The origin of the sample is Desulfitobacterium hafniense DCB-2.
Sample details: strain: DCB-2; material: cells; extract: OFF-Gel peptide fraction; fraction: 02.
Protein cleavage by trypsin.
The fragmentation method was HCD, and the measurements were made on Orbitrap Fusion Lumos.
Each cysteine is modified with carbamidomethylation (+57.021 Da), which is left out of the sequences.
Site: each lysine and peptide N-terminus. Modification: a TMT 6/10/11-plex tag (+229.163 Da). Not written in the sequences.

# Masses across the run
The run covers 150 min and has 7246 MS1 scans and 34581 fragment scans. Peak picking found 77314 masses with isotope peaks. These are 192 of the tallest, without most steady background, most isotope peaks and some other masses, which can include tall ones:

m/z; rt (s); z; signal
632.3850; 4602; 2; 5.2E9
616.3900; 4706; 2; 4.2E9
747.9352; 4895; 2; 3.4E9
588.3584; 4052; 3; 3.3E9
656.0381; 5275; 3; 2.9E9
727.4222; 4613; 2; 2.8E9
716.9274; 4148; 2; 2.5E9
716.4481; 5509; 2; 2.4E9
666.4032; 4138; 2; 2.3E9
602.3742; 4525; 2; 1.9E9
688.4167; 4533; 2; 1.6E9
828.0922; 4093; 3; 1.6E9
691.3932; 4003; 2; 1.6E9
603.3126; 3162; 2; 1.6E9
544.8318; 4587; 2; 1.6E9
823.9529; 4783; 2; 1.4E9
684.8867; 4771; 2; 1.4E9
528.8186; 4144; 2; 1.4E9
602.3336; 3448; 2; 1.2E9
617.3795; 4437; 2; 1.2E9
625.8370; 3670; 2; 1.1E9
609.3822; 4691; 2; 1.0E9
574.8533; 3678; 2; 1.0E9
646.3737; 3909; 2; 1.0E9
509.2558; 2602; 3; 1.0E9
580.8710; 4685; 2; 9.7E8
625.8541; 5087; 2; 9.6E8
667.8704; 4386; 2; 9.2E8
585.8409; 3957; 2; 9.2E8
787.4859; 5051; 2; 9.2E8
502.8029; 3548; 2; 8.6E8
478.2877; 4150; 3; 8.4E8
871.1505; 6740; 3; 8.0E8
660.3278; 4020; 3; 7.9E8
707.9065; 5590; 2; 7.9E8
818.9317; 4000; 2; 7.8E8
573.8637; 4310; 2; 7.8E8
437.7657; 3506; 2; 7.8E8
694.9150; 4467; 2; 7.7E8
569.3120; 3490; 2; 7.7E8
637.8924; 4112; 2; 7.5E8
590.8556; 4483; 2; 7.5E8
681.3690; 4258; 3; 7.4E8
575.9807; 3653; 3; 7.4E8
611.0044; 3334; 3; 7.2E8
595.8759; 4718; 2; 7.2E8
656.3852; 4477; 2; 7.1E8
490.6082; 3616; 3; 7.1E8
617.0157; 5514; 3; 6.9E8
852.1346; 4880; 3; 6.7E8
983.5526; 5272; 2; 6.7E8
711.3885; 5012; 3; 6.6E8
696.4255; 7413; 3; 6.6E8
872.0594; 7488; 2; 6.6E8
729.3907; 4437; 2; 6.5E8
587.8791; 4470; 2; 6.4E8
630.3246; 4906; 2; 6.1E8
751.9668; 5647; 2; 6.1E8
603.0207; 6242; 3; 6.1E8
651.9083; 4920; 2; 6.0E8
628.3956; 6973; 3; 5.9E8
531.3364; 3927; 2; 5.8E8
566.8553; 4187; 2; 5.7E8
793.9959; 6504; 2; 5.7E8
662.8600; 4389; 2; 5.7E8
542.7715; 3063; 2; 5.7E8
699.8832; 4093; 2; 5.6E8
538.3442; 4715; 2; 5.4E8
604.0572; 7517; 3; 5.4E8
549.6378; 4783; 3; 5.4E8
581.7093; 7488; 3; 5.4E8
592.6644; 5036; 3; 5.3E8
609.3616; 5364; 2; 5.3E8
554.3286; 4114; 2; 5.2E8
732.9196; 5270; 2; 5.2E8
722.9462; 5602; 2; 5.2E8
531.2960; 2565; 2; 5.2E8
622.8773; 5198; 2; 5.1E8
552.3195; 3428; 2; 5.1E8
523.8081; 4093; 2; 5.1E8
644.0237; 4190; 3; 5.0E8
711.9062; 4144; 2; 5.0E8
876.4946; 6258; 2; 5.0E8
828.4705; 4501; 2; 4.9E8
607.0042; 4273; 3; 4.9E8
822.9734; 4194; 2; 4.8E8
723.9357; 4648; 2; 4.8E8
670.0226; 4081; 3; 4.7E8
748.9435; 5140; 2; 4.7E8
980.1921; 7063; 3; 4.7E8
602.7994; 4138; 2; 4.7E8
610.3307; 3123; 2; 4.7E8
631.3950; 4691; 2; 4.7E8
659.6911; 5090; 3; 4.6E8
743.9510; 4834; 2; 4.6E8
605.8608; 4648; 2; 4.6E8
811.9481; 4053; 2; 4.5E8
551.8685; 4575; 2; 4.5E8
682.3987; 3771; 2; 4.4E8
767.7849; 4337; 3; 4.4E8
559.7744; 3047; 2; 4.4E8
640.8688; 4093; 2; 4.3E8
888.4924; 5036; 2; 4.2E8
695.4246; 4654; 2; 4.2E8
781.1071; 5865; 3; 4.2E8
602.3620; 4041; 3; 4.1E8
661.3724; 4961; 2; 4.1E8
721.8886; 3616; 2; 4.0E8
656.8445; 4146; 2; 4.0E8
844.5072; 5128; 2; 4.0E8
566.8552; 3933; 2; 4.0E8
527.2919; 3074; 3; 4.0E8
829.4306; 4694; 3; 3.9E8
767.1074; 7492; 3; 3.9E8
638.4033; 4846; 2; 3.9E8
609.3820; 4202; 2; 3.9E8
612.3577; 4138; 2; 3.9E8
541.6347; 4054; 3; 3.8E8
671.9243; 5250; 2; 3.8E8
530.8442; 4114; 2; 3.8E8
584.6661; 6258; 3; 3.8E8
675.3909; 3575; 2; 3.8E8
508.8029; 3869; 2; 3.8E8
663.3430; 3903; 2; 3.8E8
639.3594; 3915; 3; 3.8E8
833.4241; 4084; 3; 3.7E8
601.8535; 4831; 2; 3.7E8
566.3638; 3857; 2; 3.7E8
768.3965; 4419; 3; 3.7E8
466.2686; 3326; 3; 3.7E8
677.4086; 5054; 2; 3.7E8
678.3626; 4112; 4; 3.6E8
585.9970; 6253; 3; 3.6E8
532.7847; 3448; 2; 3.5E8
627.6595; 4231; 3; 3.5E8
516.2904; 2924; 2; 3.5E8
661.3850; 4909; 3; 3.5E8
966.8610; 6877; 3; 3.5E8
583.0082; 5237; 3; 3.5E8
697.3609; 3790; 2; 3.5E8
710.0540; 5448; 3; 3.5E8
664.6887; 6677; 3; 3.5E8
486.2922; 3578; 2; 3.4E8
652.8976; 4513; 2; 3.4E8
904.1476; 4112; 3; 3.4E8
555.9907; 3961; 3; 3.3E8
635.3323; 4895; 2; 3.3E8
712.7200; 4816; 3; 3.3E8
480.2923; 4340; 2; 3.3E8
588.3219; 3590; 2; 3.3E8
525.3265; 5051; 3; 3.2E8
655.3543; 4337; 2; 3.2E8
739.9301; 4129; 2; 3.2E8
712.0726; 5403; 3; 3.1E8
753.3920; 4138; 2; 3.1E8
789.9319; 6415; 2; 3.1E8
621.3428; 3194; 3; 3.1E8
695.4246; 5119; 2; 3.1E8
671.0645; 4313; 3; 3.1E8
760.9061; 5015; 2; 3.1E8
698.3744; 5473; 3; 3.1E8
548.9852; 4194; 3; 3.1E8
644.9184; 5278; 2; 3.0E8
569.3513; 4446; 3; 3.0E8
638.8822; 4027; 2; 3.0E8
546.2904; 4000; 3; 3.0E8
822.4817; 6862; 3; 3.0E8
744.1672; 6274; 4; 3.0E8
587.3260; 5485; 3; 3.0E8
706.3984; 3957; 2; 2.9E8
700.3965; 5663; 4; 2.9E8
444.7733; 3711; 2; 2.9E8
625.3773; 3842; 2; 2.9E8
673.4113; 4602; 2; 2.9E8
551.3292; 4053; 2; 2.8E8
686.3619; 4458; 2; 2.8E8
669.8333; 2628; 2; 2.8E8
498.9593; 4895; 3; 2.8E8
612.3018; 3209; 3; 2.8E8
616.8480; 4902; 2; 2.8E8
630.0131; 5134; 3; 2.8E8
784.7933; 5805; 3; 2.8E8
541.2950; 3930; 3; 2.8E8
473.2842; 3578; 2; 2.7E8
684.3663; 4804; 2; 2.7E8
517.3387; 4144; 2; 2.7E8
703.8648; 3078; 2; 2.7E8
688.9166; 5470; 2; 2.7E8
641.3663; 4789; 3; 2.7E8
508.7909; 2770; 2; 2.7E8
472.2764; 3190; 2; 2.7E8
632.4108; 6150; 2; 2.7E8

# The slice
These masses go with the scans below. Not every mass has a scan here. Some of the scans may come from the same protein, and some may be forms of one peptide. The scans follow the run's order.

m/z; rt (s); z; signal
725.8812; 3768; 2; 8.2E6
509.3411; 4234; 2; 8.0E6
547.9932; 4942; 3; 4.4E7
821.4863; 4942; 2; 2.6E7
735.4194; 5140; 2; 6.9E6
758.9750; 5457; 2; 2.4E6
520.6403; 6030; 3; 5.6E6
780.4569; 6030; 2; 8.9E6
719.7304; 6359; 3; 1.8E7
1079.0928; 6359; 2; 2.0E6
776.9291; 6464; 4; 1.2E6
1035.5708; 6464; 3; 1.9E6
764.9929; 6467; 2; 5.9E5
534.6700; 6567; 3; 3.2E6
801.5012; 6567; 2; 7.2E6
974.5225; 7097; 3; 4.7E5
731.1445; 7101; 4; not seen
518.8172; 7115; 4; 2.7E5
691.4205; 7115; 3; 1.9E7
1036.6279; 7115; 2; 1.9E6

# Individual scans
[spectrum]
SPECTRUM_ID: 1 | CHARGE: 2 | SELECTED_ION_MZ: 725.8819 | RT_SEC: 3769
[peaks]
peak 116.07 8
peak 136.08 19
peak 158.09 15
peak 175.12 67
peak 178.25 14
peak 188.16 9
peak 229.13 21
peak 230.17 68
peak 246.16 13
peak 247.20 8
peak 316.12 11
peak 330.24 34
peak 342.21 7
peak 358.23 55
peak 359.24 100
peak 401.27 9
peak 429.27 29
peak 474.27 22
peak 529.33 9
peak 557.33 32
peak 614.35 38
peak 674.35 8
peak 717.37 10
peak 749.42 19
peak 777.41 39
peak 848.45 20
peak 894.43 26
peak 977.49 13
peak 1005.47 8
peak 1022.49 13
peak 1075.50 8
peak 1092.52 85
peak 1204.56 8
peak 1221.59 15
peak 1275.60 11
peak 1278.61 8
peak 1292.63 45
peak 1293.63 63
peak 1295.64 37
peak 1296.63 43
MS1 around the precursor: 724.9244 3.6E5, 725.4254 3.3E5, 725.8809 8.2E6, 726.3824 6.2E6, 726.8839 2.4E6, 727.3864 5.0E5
Possible peptides:
- QAQGYAEDIAR, confident
Protein: ATPase (Dhaf_3829, B8FRT5)
Fragment annotation: 136.08 -> imm. Y; 158.09 -> y1-NH3; 175.12 -> y1; 229.13 -> y2-NH3; 230.17 -> intact tag; 246.16 -> y2; 316.12 -> internal AED; 330.24 -> a1; 342.21 -> y3-NH3; 358.23 -> b1; 359.24 -> y3; 401.27 -> a2; 429.27 -> b2; 474.27 -> y4; 529.33 -> a3; 557.33 -> b3; 614.35 -> b4; 674.35 -> y6; 717.37 -> precursor-NH3(2+); 749.42 -> a5; 777.41 -> b5; 848.45 -> b6; 894.43 -> y8; 977.49 -> b7; 1005.47 -> y9-NH3; 1022.49 -> y9; 1075.50 -> b8-NH3; 1092.52 -> b8

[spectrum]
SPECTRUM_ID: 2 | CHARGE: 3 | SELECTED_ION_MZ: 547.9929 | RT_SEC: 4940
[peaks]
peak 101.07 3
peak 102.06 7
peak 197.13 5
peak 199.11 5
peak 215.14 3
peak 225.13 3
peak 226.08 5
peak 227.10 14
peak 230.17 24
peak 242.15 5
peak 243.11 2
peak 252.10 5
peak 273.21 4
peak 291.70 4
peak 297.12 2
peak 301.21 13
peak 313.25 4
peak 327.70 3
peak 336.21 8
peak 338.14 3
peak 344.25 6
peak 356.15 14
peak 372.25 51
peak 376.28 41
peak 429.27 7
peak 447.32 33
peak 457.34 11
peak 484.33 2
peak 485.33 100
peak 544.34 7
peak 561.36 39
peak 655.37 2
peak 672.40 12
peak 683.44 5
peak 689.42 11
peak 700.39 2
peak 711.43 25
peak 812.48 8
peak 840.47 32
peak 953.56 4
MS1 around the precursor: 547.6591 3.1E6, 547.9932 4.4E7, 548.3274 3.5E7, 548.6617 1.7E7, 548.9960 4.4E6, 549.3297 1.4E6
Possible peptides:
- AALPEELQNAK, confident
Protein: ATPase (Dhaf_3829, B8FRT5)
Fragment annotation: 101.07 -> imm. Q; 102.06 -> imm. E; 199.11 -> internal PE-CO; 227.10 -> internal PE; 230.17 -> intact tag; 242.15 -> internal LQ; 243.11 -> internal QN; 273.21 -> a1; 301.21 -> b1; 338.14 -> internal PEE-H2O; 344.25 -> a2; 356.15 -> internal PEE; 372.25 -> b2; 376.28 -> y1; 447.32 -> y2; 457.34 -> a3; 485.33 -> b3; 544.34 -> y3-NH3; 561.36 -> y3; 672.40 -> y4-NH3; 683.44 -> a5; 689.42 -> y4; 711.43 -> b5; 812.48 -> a6; 840.47 -> b6; 953.56 -> b7

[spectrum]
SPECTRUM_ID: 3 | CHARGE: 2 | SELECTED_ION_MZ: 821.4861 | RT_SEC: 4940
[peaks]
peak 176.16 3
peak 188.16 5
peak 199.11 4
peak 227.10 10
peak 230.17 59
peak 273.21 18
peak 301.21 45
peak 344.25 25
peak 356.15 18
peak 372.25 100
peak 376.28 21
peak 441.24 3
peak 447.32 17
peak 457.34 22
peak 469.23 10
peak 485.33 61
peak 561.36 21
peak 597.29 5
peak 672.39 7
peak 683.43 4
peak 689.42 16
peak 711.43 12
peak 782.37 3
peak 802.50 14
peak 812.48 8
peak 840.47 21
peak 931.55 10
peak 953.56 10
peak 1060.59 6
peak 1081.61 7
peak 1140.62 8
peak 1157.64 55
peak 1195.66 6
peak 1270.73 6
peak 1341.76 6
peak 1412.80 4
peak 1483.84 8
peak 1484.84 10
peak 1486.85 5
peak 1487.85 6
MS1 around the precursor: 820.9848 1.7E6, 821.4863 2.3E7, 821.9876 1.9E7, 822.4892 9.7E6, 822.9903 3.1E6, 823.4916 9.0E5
The same neutral mass as scan 2, at another charge and at about the same time. The peaks in common include that scan's b3, b5, b6, b7, y1, y2, y3 and y4.
Possible peptides:
- AALPEELQNAK, confident
Protein: ATPase (Dhaf_3829, B8FRT5)
Fragment annotation: 199.11 -> internal PE-CO; 227.10 -> internal PE; 230.17 -> intact tag; 273.21 -> a1; 301.21 -> b1; 344.25 -> a2; 356.15 -> internal PEE; 372.25 -> b2; 376.28 -> y1; 447.32 -> y2; 457.34 -> a3; 469.23 -> internal LPEE; 485.33 -> b3; 561.36 -> y3; 597.29 -> internal PEELQ; 672.39 -> y4-NH3; 683.43 -> a5; 689.42 -> y4; 711.43 -> b5; 802.50 -> y5; 812.48 -> precursor-H2O(2+); 840.47 -> b6; 931.55 -> y6; 953.56 -> b7; 1060.59 -> y7; 1081.61 -> b8; 1140.62 -> y8-NH3; 1157.64 -> y8; 1195.66 -> b9; 1270.73 -> y9; 1341.76 -> y10

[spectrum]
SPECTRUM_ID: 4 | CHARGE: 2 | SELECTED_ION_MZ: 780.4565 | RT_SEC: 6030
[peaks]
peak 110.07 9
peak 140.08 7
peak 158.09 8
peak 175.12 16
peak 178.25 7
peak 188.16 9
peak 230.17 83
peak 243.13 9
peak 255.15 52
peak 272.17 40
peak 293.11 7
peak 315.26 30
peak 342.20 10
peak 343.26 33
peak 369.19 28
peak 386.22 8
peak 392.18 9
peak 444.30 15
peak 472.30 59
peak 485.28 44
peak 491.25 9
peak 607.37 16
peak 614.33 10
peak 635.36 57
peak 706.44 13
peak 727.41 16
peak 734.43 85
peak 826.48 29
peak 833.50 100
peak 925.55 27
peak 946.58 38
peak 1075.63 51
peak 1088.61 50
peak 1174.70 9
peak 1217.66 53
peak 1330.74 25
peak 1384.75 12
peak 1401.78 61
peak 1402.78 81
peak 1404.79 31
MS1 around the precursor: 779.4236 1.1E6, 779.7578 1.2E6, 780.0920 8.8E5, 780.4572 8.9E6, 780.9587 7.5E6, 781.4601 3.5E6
Possible peptides:
- LEYVVIEVNPR, confident
Protein: Carbamoyl phosphate synthase large chain (carB, B8FT10)
Fragment annotation: 158.09 -> y1-NH3; 175.12 -> y1; 230.17 -> intact tag; 243.13 -> internal IE; 255.15 -> y2-NH3; 272.17 -> y2; 293.11 -> internal EY; 315.26 -> a1; 342.20 -> internal VIE; 343.26 -> b1; 369.19 -> y3-NH3; 386.22 -> y3; 392.18 -> internal EYV; 444.30 -> a2; 472.30 -> b2; 485.28 -> y4; 491.25 -> internal EYVV; 607.37 -> a3; 614.33 -> y5; 635.36 -> b3; 706.44 -> a4; 727.41 -> y6; 734.43 -> b4; 826.48 -> y7; 833.50 -> b5; 925.55 -> y8; 946.58 -> b6; 1075.63 -> b7; 1088.61 -> y9; 1174.70 -> b8; 1217.66 -> y10

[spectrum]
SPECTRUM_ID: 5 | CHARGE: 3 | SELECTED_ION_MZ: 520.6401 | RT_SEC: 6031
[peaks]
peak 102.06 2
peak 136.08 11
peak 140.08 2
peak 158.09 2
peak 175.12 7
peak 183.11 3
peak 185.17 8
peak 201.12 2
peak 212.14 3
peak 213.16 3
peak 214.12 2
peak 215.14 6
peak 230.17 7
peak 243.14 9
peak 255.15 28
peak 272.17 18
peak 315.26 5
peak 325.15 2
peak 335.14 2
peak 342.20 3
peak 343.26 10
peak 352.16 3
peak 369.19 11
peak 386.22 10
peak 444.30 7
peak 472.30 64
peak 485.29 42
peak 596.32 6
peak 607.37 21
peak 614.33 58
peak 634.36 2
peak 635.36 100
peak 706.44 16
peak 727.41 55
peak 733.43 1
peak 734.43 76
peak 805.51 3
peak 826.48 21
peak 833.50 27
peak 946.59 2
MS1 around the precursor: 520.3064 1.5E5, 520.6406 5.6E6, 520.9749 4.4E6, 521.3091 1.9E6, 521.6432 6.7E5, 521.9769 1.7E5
Same neutral mass as scan 4, at another charge and at about the same time. The peaks in common include scan 4's b6, y1, y2, y3, y4, y5, y6 and y7.
Possible peptides:
- LEYVVIEVNPR, confident
Protein: Carbamoyl phosphate synthase large chain (carB, B8FT10)
Fragment annotation: 102.06 -> imm. E; 136.08 -> imm. Y; 158.09 -> y1-NH3; 175.12 -> y1; 185.17 -> internal VI-CO; 213.16 -> internal VI; 214.12 -> internal VN; 215.14 -> internal IE-CO; 230.17 -> intact tag; 243.14 -> internal IE; 255.15 -> y2-NH3; 272.17 -> y2; 315.26 -> a1; 342.20 -> internal VIE; 343.26 -> b1; 369.19 -> y3-NH3; 386.22 -> y3; 444.30 -> a2; 472.30 -> b2; 485.29 -> y4; 596.32 -> y5-H2O; 607.37 -> a3; 614.33 -> y5; 635.36 -> b3; 706.44 -> a4; 727.41 -> y6; 734.43 -> b4; 805.51 -> a5; 826.48 -> y7; 833.50 -> b5; 946.59 -> b6

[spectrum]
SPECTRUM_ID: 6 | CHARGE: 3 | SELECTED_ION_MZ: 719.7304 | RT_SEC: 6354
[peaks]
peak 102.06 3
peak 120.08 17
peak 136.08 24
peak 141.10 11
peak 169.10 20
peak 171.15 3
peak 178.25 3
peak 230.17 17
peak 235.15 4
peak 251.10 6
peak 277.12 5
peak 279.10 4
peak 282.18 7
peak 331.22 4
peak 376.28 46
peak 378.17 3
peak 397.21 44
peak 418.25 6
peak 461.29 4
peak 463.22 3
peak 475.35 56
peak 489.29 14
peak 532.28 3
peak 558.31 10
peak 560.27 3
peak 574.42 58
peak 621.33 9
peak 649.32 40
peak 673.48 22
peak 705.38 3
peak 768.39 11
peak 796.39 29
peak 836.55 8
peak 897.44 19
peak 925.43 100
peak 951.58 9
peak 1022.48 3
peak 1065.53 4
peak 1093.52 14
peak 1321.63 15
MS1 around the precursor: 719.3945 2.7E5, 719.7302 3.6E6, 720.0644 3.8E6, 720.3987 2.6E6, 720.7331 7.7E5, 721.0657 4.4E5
Possible peptides:
- TSACFEPALDYVVVK, confident
Protein: Carbamoyl phosphate synthase large chain (carB, B8FT10)
Fragment annotation: 102.06 -> imm. E; 120.08 -> imm. F; 136.08 -> imm. Y; 141.10 -> internal PA-CO; 169.10 -> internal PA; 230.17 -> intact tag; 251.10 -> internal DY-CO; 277.12 -> internal FE; 279.10 -> internal DY; 282.18 -> internal PAL; 331.22 -> b1; 376.28 -> y1; 378.17 -> internal DYV; 397.21 -> internal PALD; 418.25 -> b2; 461.29 -> a3; 463.22 -> internal ALDY; 475.35 -> y2; 489.29 -> b3; 560.27 -> internal PALDY; 574.42 -> y3; 621.33 -> a4; 649.32 -> b4; 673.48 -> y4; 768.39 -> a5; 796.39 -> b5; 836.55 -> y5; 897.44 -> a6; 925.43 -> b6; 951.58 -> y6; 1022.48 -> b7; 1065.53 -> a8; 1093.52 -> b8; 1321.63 -> b10

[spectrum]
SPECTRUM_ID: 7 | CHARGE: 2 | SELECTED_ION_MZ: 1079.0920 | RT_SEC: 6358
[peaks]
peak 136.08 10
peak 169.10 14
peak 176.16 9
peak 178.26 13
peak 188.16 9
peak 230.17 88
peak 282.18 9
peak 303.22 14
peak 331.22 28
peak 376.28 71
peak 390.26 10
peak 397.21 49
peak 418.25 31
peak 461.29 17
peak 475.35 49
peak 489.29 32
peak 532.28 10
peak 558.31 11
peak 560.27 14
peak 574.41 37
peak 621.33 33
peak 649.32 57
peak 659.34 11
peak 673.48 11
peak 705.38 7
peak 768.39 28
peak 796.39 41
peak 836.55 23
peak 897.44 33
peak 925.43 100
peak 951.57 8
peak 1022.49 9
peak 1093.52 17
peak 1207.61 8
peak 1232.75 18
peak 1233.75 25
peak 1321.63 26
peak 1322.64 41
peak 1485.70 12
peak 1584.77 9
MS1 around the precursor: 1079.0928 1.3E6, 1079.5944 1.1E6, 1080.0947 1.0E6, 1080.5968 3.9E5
The same neutral mass as scan 6, at another charge and at about the same time. The peaks in common include that scan's b8, b10, y1, y2, y3, y4, y5 and y6.
Possible peptides:
- TSACFEPALDYVVVK, confident
Protein: Carbamoyl phosphate synthase large chain (carB, B8FT10)
Fragment annotation: 136.08 -> imm. Y; 169.10 -> internal PA; 230.17 -> intact tag; 282.18 -> internal PAL; 303.22 -> a1; 331.22 -> b1; 376.28 -> y1; 390.26 -> a2; 397.21 -> internal PALD; 418.25 -> b2; 461.29 -> a3; 475.35 -> y2; 489.29 -> b3; 560.27 -> internal PALDY; 574.41 -> y3; 621.33 -> a4; 649.32 -> b4; 659.34 -> internal PALDYV; 673.48 -> y4; 768.39 -> a5; 796.39 -> b5; 836.55 -> y5; 897.44 -> a6; 925.43 -> b6; 951.57 -> y6; 1022.49 -> b7; 1093.52 -> b8; 1232.75 -> y9; 1233.75 -> y9 iso1; 1321.63 -> b10; 1322.64 -> b10 iso1

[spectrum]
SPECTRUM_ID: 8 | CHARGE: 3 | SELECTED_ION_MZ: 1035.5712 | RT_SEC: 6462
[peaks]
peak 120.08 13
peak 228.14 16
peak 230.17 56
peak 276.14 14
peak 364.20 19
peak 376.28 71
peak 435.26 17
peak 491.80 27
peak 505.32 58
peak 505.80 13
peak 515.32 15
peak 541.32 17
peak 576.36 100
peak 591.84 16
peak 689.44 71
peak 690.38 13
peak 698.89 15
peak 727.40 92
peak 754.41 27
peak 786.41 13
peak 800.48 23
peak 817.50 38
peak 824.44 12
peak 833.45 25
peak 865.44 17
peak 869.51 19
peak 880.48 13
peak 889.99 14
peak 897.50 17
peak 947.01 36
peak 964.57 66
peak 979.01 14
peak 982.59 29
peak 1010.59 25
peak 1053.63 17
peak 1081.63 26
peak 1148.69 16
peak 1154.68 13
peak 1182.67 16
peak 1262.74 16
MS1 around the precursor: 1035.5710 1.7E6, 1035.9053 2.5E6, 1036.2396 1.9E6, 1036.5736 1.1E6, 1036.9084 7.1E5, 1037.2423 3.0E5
Possible peptides:
- ERPDGIIATM(ox)GGQTGLNLAFQLAEK, confident
Protein: Carbamoyl phosphate synthase large chain (carB, B8FT10)
Fragment annotation: 120.08 -> imm. F; 228.14 -> internal LN; 230.17 -> intact tag; 276.14 -> internal FQ; 364.20 -> b4(2+); 376.28 -> y1; 505.32 -> y2; 505.80 -> b7(2+); 515.32 -> b2; 541.32 -> b8(2+); 576.36 -> y3; 591.84 -> b9(2+); 689.44 -> y4; 727.40 -> b4; 786.41 -> b13(2+); 800.48 -> y5-NH3; 817.50 -> y5; 865.44 -> b15(2+); 869.51 -> a6; 880.48 -> b6-NH3; 897.50 -> b6; 964.57 -> y6; 979.01 -> b17(2+); 982.59 -> a7; 1010.59 -> b7; 1053.63 -> a8; 1081.63 -> b8; 1148.69 -> y8; 1154.68 -> a9; 1182.67 -> b9; 1262.74 -> y9

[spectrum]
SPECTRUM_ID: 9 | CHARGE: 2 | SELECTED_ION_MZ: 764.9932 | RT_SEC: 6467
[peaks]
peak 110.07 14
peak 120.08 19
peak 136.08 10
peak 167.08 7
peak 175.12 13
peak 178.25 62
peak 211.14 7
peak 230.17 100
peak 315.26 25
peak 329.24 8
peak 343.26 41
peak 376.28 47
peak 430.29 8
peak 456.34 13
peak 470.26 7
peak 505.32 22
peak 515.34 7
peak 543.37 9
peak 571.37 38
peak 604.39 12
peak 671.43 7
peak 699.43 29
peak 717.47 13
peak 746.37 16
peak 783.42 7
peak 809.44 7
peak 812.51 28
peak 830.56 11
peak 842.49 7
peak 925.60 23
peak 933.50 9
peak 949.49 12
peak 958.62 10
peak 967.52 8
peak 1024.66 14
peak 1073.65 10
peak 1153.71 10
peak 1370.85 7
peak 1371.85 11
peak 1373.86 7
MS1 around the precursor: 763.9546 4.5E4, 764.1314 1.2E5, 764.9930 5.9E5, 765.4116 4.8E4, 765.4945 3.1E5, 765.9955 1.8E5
Possible peptides:
- LIDQILVEK, confident
Protein: Carbamoyl phosphate synthase large chain (carB, B8FT10)
Fragment annotation: 230.17 -> intact tag; 315.26 -> a1; 343.26 -> b1; 376.28 -> y1; 456.34 -> b2; 470.26 -> internal IDQI; 505.32 -> y2; 543.37 -> a3; 571.37 -> b3; 604.39 -> y3; 671.43 -> a4; 699.43 -> b4; 717.47 -> y4; 812.51 -> b5; 830.56 -> y5; 925.60 -> b6; 958.62 -> y6; 1024.66 -> b7; 1073.65 -> y7; 1153.71 -> b8

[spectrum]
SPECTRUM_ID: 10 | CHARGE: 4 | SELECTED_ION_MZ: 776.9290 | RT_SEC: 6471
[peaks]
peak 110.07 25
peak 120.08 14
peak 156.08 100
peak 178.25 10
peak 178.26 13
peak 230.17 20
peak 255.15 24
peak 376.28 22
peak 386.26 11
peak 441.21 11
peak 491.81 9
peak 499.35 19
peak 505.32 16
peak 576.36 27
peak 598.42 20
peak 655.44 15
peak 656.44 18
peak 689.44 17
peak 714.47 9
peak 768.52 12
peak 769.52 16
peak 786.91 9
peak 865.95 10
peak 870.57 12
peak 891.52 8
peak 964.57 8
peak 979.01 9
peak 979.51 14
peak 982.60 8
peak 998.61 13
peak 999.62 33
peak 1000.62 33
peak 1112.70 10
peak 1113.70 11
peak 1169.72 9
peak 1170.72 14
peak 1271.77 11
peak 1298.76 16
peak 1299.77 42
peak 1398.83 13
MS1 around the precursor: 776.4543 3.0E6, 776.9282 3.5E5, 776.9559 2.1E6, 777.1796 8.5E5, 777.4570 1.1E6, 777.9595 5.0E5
The same neutral mass as scan 8, at another charge and at about the same time. The peaks in common include that scan's b17(2+), y1, y2, y3, y4 and y6.
Possible peptides:
- ERPDGIIATM(ox)GGQTGLNLAFQLAEK, fairly confident
Protein: Carbamoyl phosphate synthase large chain (carB, B8FT10)
Fragment annotation: 120.08 -> imm. F; 230.17 -> intact tag; 376.28 -> y1; 505.32 -> y2; 576.36 -> y3; 689.44 -> y4; 964.57 -> y6; 979.01 -> b17(2+); 979.51 -> b17(2+) iso1

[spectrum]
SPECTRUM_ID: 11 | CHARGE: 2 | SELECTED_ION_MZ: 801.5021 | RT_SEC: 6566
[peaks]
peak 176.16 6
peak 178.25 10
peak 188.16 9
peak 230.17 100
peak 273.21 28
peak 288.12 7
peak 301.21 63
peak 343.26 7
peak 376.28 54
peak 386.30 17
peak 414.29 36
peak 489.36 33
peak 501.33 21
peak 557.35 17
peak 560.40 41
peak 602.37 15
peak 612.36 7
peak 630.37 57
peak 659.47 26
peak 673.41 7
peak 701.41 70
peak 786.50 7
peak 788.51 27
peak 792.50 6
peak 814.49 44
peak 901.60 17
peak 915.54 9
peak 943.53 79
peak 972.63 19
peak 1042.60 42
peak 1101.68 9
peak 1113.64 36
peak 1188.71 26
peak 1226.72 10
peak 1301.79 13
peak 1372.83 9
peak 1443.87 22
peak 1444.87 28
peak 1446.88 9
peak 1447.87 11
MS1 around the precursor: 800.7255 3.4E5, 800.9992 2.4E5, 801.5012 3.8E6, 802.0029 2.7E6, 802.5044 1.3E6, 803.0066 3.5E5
Possible peptides:
- LVDISLENLK, fairly confident
Protein: GCN5-related N-acetyltransferase (Dhaf_2531, B8FUE4)
Fragment annotation: 230.17 -> intact tag; 343.26 -> b1; 376.28 -> y1; 489.36 -> y2; 557.35 -> b3; 792.50 -> precursor-H2O(2+); 915.54 -> y6-NH3; 1113.64 -> b8; 1226.72 -> b9

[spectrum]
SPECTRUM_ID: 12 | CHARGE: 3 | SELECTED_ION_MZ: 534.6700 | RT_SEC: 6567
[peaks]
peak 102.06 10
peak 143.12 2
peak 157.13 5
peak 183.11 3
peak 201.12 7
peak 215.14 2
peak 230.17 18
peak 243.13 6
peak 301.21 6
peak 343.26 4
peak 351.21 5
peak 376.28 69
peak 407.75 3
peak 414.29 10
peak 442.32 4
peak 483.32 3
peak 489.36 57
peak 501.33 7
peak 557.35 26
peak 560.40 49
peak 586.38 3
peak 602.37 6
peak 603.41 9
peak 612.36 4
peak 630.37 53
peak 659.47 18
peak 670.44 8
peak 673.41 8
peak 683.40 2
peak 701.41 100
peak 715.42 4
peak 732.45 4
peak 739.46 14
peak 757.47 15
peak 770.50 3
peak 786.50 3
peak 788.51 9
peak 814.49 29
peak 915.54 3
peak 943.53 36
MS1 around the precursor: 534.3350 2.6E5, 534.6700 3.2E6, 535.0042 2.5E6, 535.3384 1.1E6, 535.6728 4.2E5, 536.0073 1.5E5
Same neutral mass as scan 11, at another charge and at about the same time. Shared peaks include that scan's b1, b3, y1 and y2.
Possible peptides:
- LVDISLENLK, confident
Protein: GCN5-related N-acetyltransferase (Dhaf_2531, B8FUE4)
Fragment annotation: 102.06 -> imm. E; 183.11 -> internal IS-H2O; 201.12 -> internal IS; 215.14 -> internal LE-CO; 230.17 -> intact tag; 243.13 -> internal LE; 343.26 -> b1; 376.28 -> y1; 442.32 -> b2; 489.36 -> y2; 557.35 -> b3; 586.38 -> y3-NH3; 603.41 -> y3; 670.44 -> b4; 715.42 -> y4-NH3; 732.45 -> y4; 739.46 -> b5-H2O; 757.47 -> b5; 915.54 -> y6-NH3

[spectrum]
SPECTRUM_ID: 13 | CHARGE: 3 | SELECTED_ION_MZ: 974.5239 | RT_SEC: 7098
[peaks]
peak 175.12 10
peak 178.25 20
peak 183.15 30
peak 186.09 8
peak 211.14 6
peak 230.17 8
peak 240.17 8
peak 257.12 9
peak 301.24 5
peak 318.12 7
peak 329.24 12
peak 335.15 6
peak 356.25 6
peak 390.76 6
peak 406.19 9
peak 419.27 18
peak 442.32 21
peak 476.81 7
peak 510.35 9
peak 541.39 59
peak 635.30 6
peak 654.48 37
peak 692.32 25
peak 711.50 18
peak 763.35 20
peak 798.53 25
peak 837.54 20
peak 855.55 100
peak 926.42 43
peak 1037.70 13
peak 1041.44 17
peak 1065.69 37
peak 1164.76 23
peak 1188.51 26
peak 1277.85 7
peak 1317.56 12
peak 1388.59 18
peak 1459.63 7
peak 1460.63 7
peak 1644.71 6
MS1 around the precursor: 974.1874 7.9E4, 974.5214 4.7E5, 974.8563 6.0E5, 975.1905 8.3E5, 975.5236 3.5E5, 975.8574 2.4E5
Possible peptides:
- VLVIGSGPIVIGQAAEFDYAGTQACR, confident
Protein: Carbamoyl phosphate synthase large chain (carB, B8FT10)
Fragment annotation: 175.12 -> y1; 183.15 -> internal PI-CO; 186.09 -> internal GQ; 211.14 -> internal PI; 230.17 -> intact tag; 257.12 -> internal GQA; 301.24 -> a1; 318.12 -> y2-NH3; 329.24 -> b1; 335.15 -> y2; 406.19 -> y3; 442.32 -> b2; 541.39 -> b3; 635.30 -> y5; 654.48 -> b4; 692.32 -> y6; 711.50 -> b5; 763.35 -> y7; 798.53 -> b6; 837.54 -> b7-H2O; 855.55 -> b7; 926.42 -> y8; 1037.70 -> a9; 1041.44 -> y9; 1065.69 -> b9; 1164.76 -> b10; 1188.51 -> y10; 1277.85 -> b11; 1317.56 -> y11; 1388.59 -> y12; 1459.63 -> y13; 1460.63 -> y13 iso1; 1644.71 -> y15

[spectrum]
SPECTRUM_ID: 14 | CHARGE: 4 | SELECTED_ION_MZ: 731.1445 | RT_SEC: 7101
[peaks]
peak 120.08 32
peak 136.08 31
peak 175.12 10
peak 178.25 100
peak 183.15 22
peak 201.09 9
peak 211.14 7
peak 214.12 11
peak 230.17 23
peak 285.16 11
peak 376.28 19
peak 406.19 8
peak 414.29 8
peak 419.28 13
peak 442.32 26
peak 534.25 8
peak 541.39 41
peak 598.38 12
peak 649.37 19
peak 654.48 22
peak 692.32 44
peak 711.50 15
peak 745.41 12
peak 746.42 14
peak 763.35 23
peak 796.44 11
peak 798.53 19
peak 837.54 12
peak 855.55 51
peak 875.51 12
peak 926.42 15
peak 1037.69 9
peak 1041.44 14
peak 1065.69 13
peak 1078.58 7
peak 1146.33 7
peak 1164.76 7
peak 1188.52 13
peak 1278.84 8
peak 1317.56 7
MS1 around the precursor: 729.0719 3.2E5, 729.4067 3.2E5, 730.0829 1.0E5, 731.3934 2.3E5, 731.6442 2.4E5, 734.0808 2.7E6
The same neutral mass as scan 13, in a different charge state and at about the same time. The peaks in common include scan 13's y1, y3, y6, y7, y8, y9, y10 and y11.
Possible peptides:
- VLVIGSGPIVIGQAAEFDYAGTQACR, confident
Protein: Carbamoyl phosphate synthase large chain (carB, B8FT10)
Fragment annotation: 120.08 -> imm. F; 136.08 -> imm. Y; 175.12 -> y1; 183.15 -> internal PI-CO; 201.09 -> internal AE; 211.14 -> internal PI; 230.17 -> intact tag; 406.19 -> y3; 442.32 -> b2; 534.25 -> y4; 541.39 -> b3; 654.48 -> b4; 692.32 -> y6; 711.50 -> b5; 763.35 -> y7; 798.53 -> b6; 837.54 -> b7-H2O; 855.55 -> b7; 926.42 -> y8; 1037.69 -> a9; 1041.44 -> y9; 1065.69 -> b9; 1164.76 -> b10; 1188.52 -> y10; 1317.56 -> y11

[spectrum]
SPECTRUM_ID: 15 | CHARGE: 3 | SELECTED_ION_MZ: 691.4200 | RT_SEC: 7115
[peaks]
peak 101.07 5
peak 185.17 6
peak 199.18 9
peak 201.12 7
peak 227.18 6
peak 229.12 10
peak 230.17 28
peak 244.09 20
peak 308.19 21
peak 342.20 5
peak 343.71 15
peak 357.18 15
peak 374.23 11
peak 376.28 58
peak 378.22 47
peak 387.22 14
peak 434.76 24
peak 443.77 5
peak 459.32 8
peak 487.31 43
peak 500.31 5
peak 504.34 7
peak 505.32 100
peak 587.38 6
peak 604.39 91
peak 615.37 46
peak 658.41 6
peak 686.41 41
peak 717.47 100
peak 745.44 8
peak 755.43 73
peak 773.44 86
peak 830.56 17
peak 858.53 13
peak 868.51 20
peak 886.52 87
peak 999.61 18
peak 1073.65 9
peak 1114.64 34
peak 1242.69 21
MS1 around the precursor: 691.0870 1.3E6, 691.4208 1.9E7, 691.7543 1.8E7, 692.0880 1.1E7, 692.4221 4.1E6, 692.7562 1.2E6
Compared with scan 9, this peptide measures about 543.27 Da heavier. Shared peaks include scan 9's y1, y2, y3, y4, y5 and y7. Shifted by that mass: that scan's b1 to 886.52 (b7 here), b2 to 999.61 (b8 here), b3 to 1114.64 (b9 here), b4 to 1242.69 (b10 here).
Possible peptides:
- SGLQASLIDQILVEK, confident
Protein: Carbamoyl phosphate synthase large chain (carB, B8FT10)
Fragment annotation: 101.07 -> imm. Q; 199.18 -> internal LI-CO; 201.12 -> internal SL; 227.18 -> internal LI; 229.12 -> internal ID; 230.17 -> intact tag; 244.09 -> internal DQ; 342.20 -> internal LID; 357.18 -> internal IDQ; 374.23 -> b2; 376.28 -> y1; 459.32 -> a3; 487.31 -> b3; 505.32 -> y2; 587.38 -> a4; 604.39 -> y3; 615.37 -> b4; 658.41 -> a5; 686.41 -> b5; 717.47 -> y4; 745.44 -> a6; 755.43 -> b6-H2O; 773.44 -> b6; 830.56 -> y5; 858.53 -> a7; 868.51 -> b7-H2O; 886.52 -> b7; 999.61 -> b8; 1073.65 -> y7; 1114.64 -> b9; 1242.69 -> b10

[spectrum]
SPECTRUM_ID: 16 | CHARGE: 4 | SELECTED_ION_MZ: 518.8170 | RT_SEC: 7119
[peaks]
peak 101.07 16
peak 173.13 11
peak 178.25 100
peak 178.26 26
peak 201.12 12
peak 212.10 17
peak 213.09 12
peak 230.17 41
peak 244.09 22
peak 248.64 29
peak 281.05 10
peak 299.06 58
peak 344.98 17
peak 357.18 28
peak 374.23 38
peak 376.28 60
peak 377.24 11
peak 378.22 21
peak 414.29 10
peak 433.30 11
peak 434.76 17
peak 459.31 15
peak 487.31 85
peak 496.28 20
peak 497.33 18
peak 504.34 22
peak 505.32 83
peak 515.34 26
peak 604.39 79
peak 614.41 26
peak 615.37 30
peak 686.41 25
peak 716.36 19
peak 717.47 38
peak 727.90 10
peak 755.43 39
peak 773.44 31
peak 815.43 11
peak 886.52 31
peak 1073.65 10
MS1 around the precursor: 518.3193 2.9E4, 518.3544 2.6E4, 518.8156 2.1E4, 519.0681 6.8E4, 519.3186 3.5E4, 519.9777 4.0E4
The same neutral mass as scan 15, at another charge and at about the same time. The peaks in common include scan 15's b5, b6, b7, y1, y2, y3, y4 and y7.
Possible peptides:
- SGLQASLIDQILVEK, confident
Protein: Carbamoyl phosphate synthase large chain (carB, B8FT10)
Fragment annotation: 101.07 -> imm. Q; 173.13 -> internal SL-CO; 201.12 -> internal SL; 230.17 -> intact tag; 244.09 -> internal DQ; 357.18 -> internal IDQ; 374.23 -> b2; 376.28 -> y1; 459.31 -> a3; 487.31 -> b3; 505.32 -> y2; 604.39 -> y3; 615.37 -> b4; 686.41 -> b5; 717.47 -> y4; 755.43 -> b6-H2O; 773.44 -> b6; 886.52 -> b7; 1073.65 -> y7

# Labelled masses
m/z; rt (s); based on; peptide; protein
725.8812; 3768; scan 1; QAQGYAEDIAR; ATPase (B8FRT5)
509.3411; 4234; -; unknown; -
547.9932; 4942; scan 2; AALPEELQNAK; ATPase (B8FRT5)
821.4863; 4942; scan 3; AALPEELQNAK; ATPase (B8FRT5)
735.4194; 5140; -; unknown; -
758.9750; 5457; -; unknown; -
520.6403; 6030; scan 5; LEYVVIEVNPR; carB
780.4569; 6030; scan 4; LEYVVIEVNPR; carB
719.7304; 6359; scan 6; TSACFEPALDYVVVK; carB
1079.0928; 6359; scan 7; TSACFEPALDYVVVK; carB
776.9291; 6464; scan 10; ERPDGIIATM(ox)GGQTGLNLAFQLAEK; carB
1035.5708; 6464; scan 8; ERPDGIIATM(ox)GGQTGLNLAFQLAEK; carB
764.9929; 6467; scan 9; LIDQILVEK; carB
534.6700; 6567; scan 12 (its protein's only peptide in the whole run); LVDISLENLK; GCN5-related N-acetyltransferase (B8FUE4) (rests on one peptide)
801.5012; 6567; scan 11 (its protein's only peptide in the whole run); LVDISLENLK; GCN5-related N-acetyltransferase (B8FUE4) (rests on one peptide)
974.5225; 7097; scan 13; VLVIGSGPIVIGQAAEFDYAGTQACR; carB
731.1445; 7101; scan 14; VLVIGSGPIVIGQAAEFDYAGTQACR; carB
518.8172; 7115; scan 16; SGLQASLIDQILVEK; carB
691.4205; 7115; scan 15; SGLQASLIDQILVEK; carB
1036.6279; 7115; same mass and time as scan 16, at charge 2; SGLQASLIDQILVEK; carB

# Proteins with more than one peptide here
- Scans 1, 2 and 3: 2 peptides of ATPase (Dhaf_3829, B8FRT5). These scans cover residues 52-62 and 102-112 of its 177 residues.
- Scans 4, 5, 6, 7, 8, 9, 10, 13, 14, 15 and 16: 6 peptides of Carbamoyl phosphate synthase large chain (carB, B8FT10). These scans cover residues 16-41, 87-111, 200-214, 298-308 and 348-362 of its 1065 residues.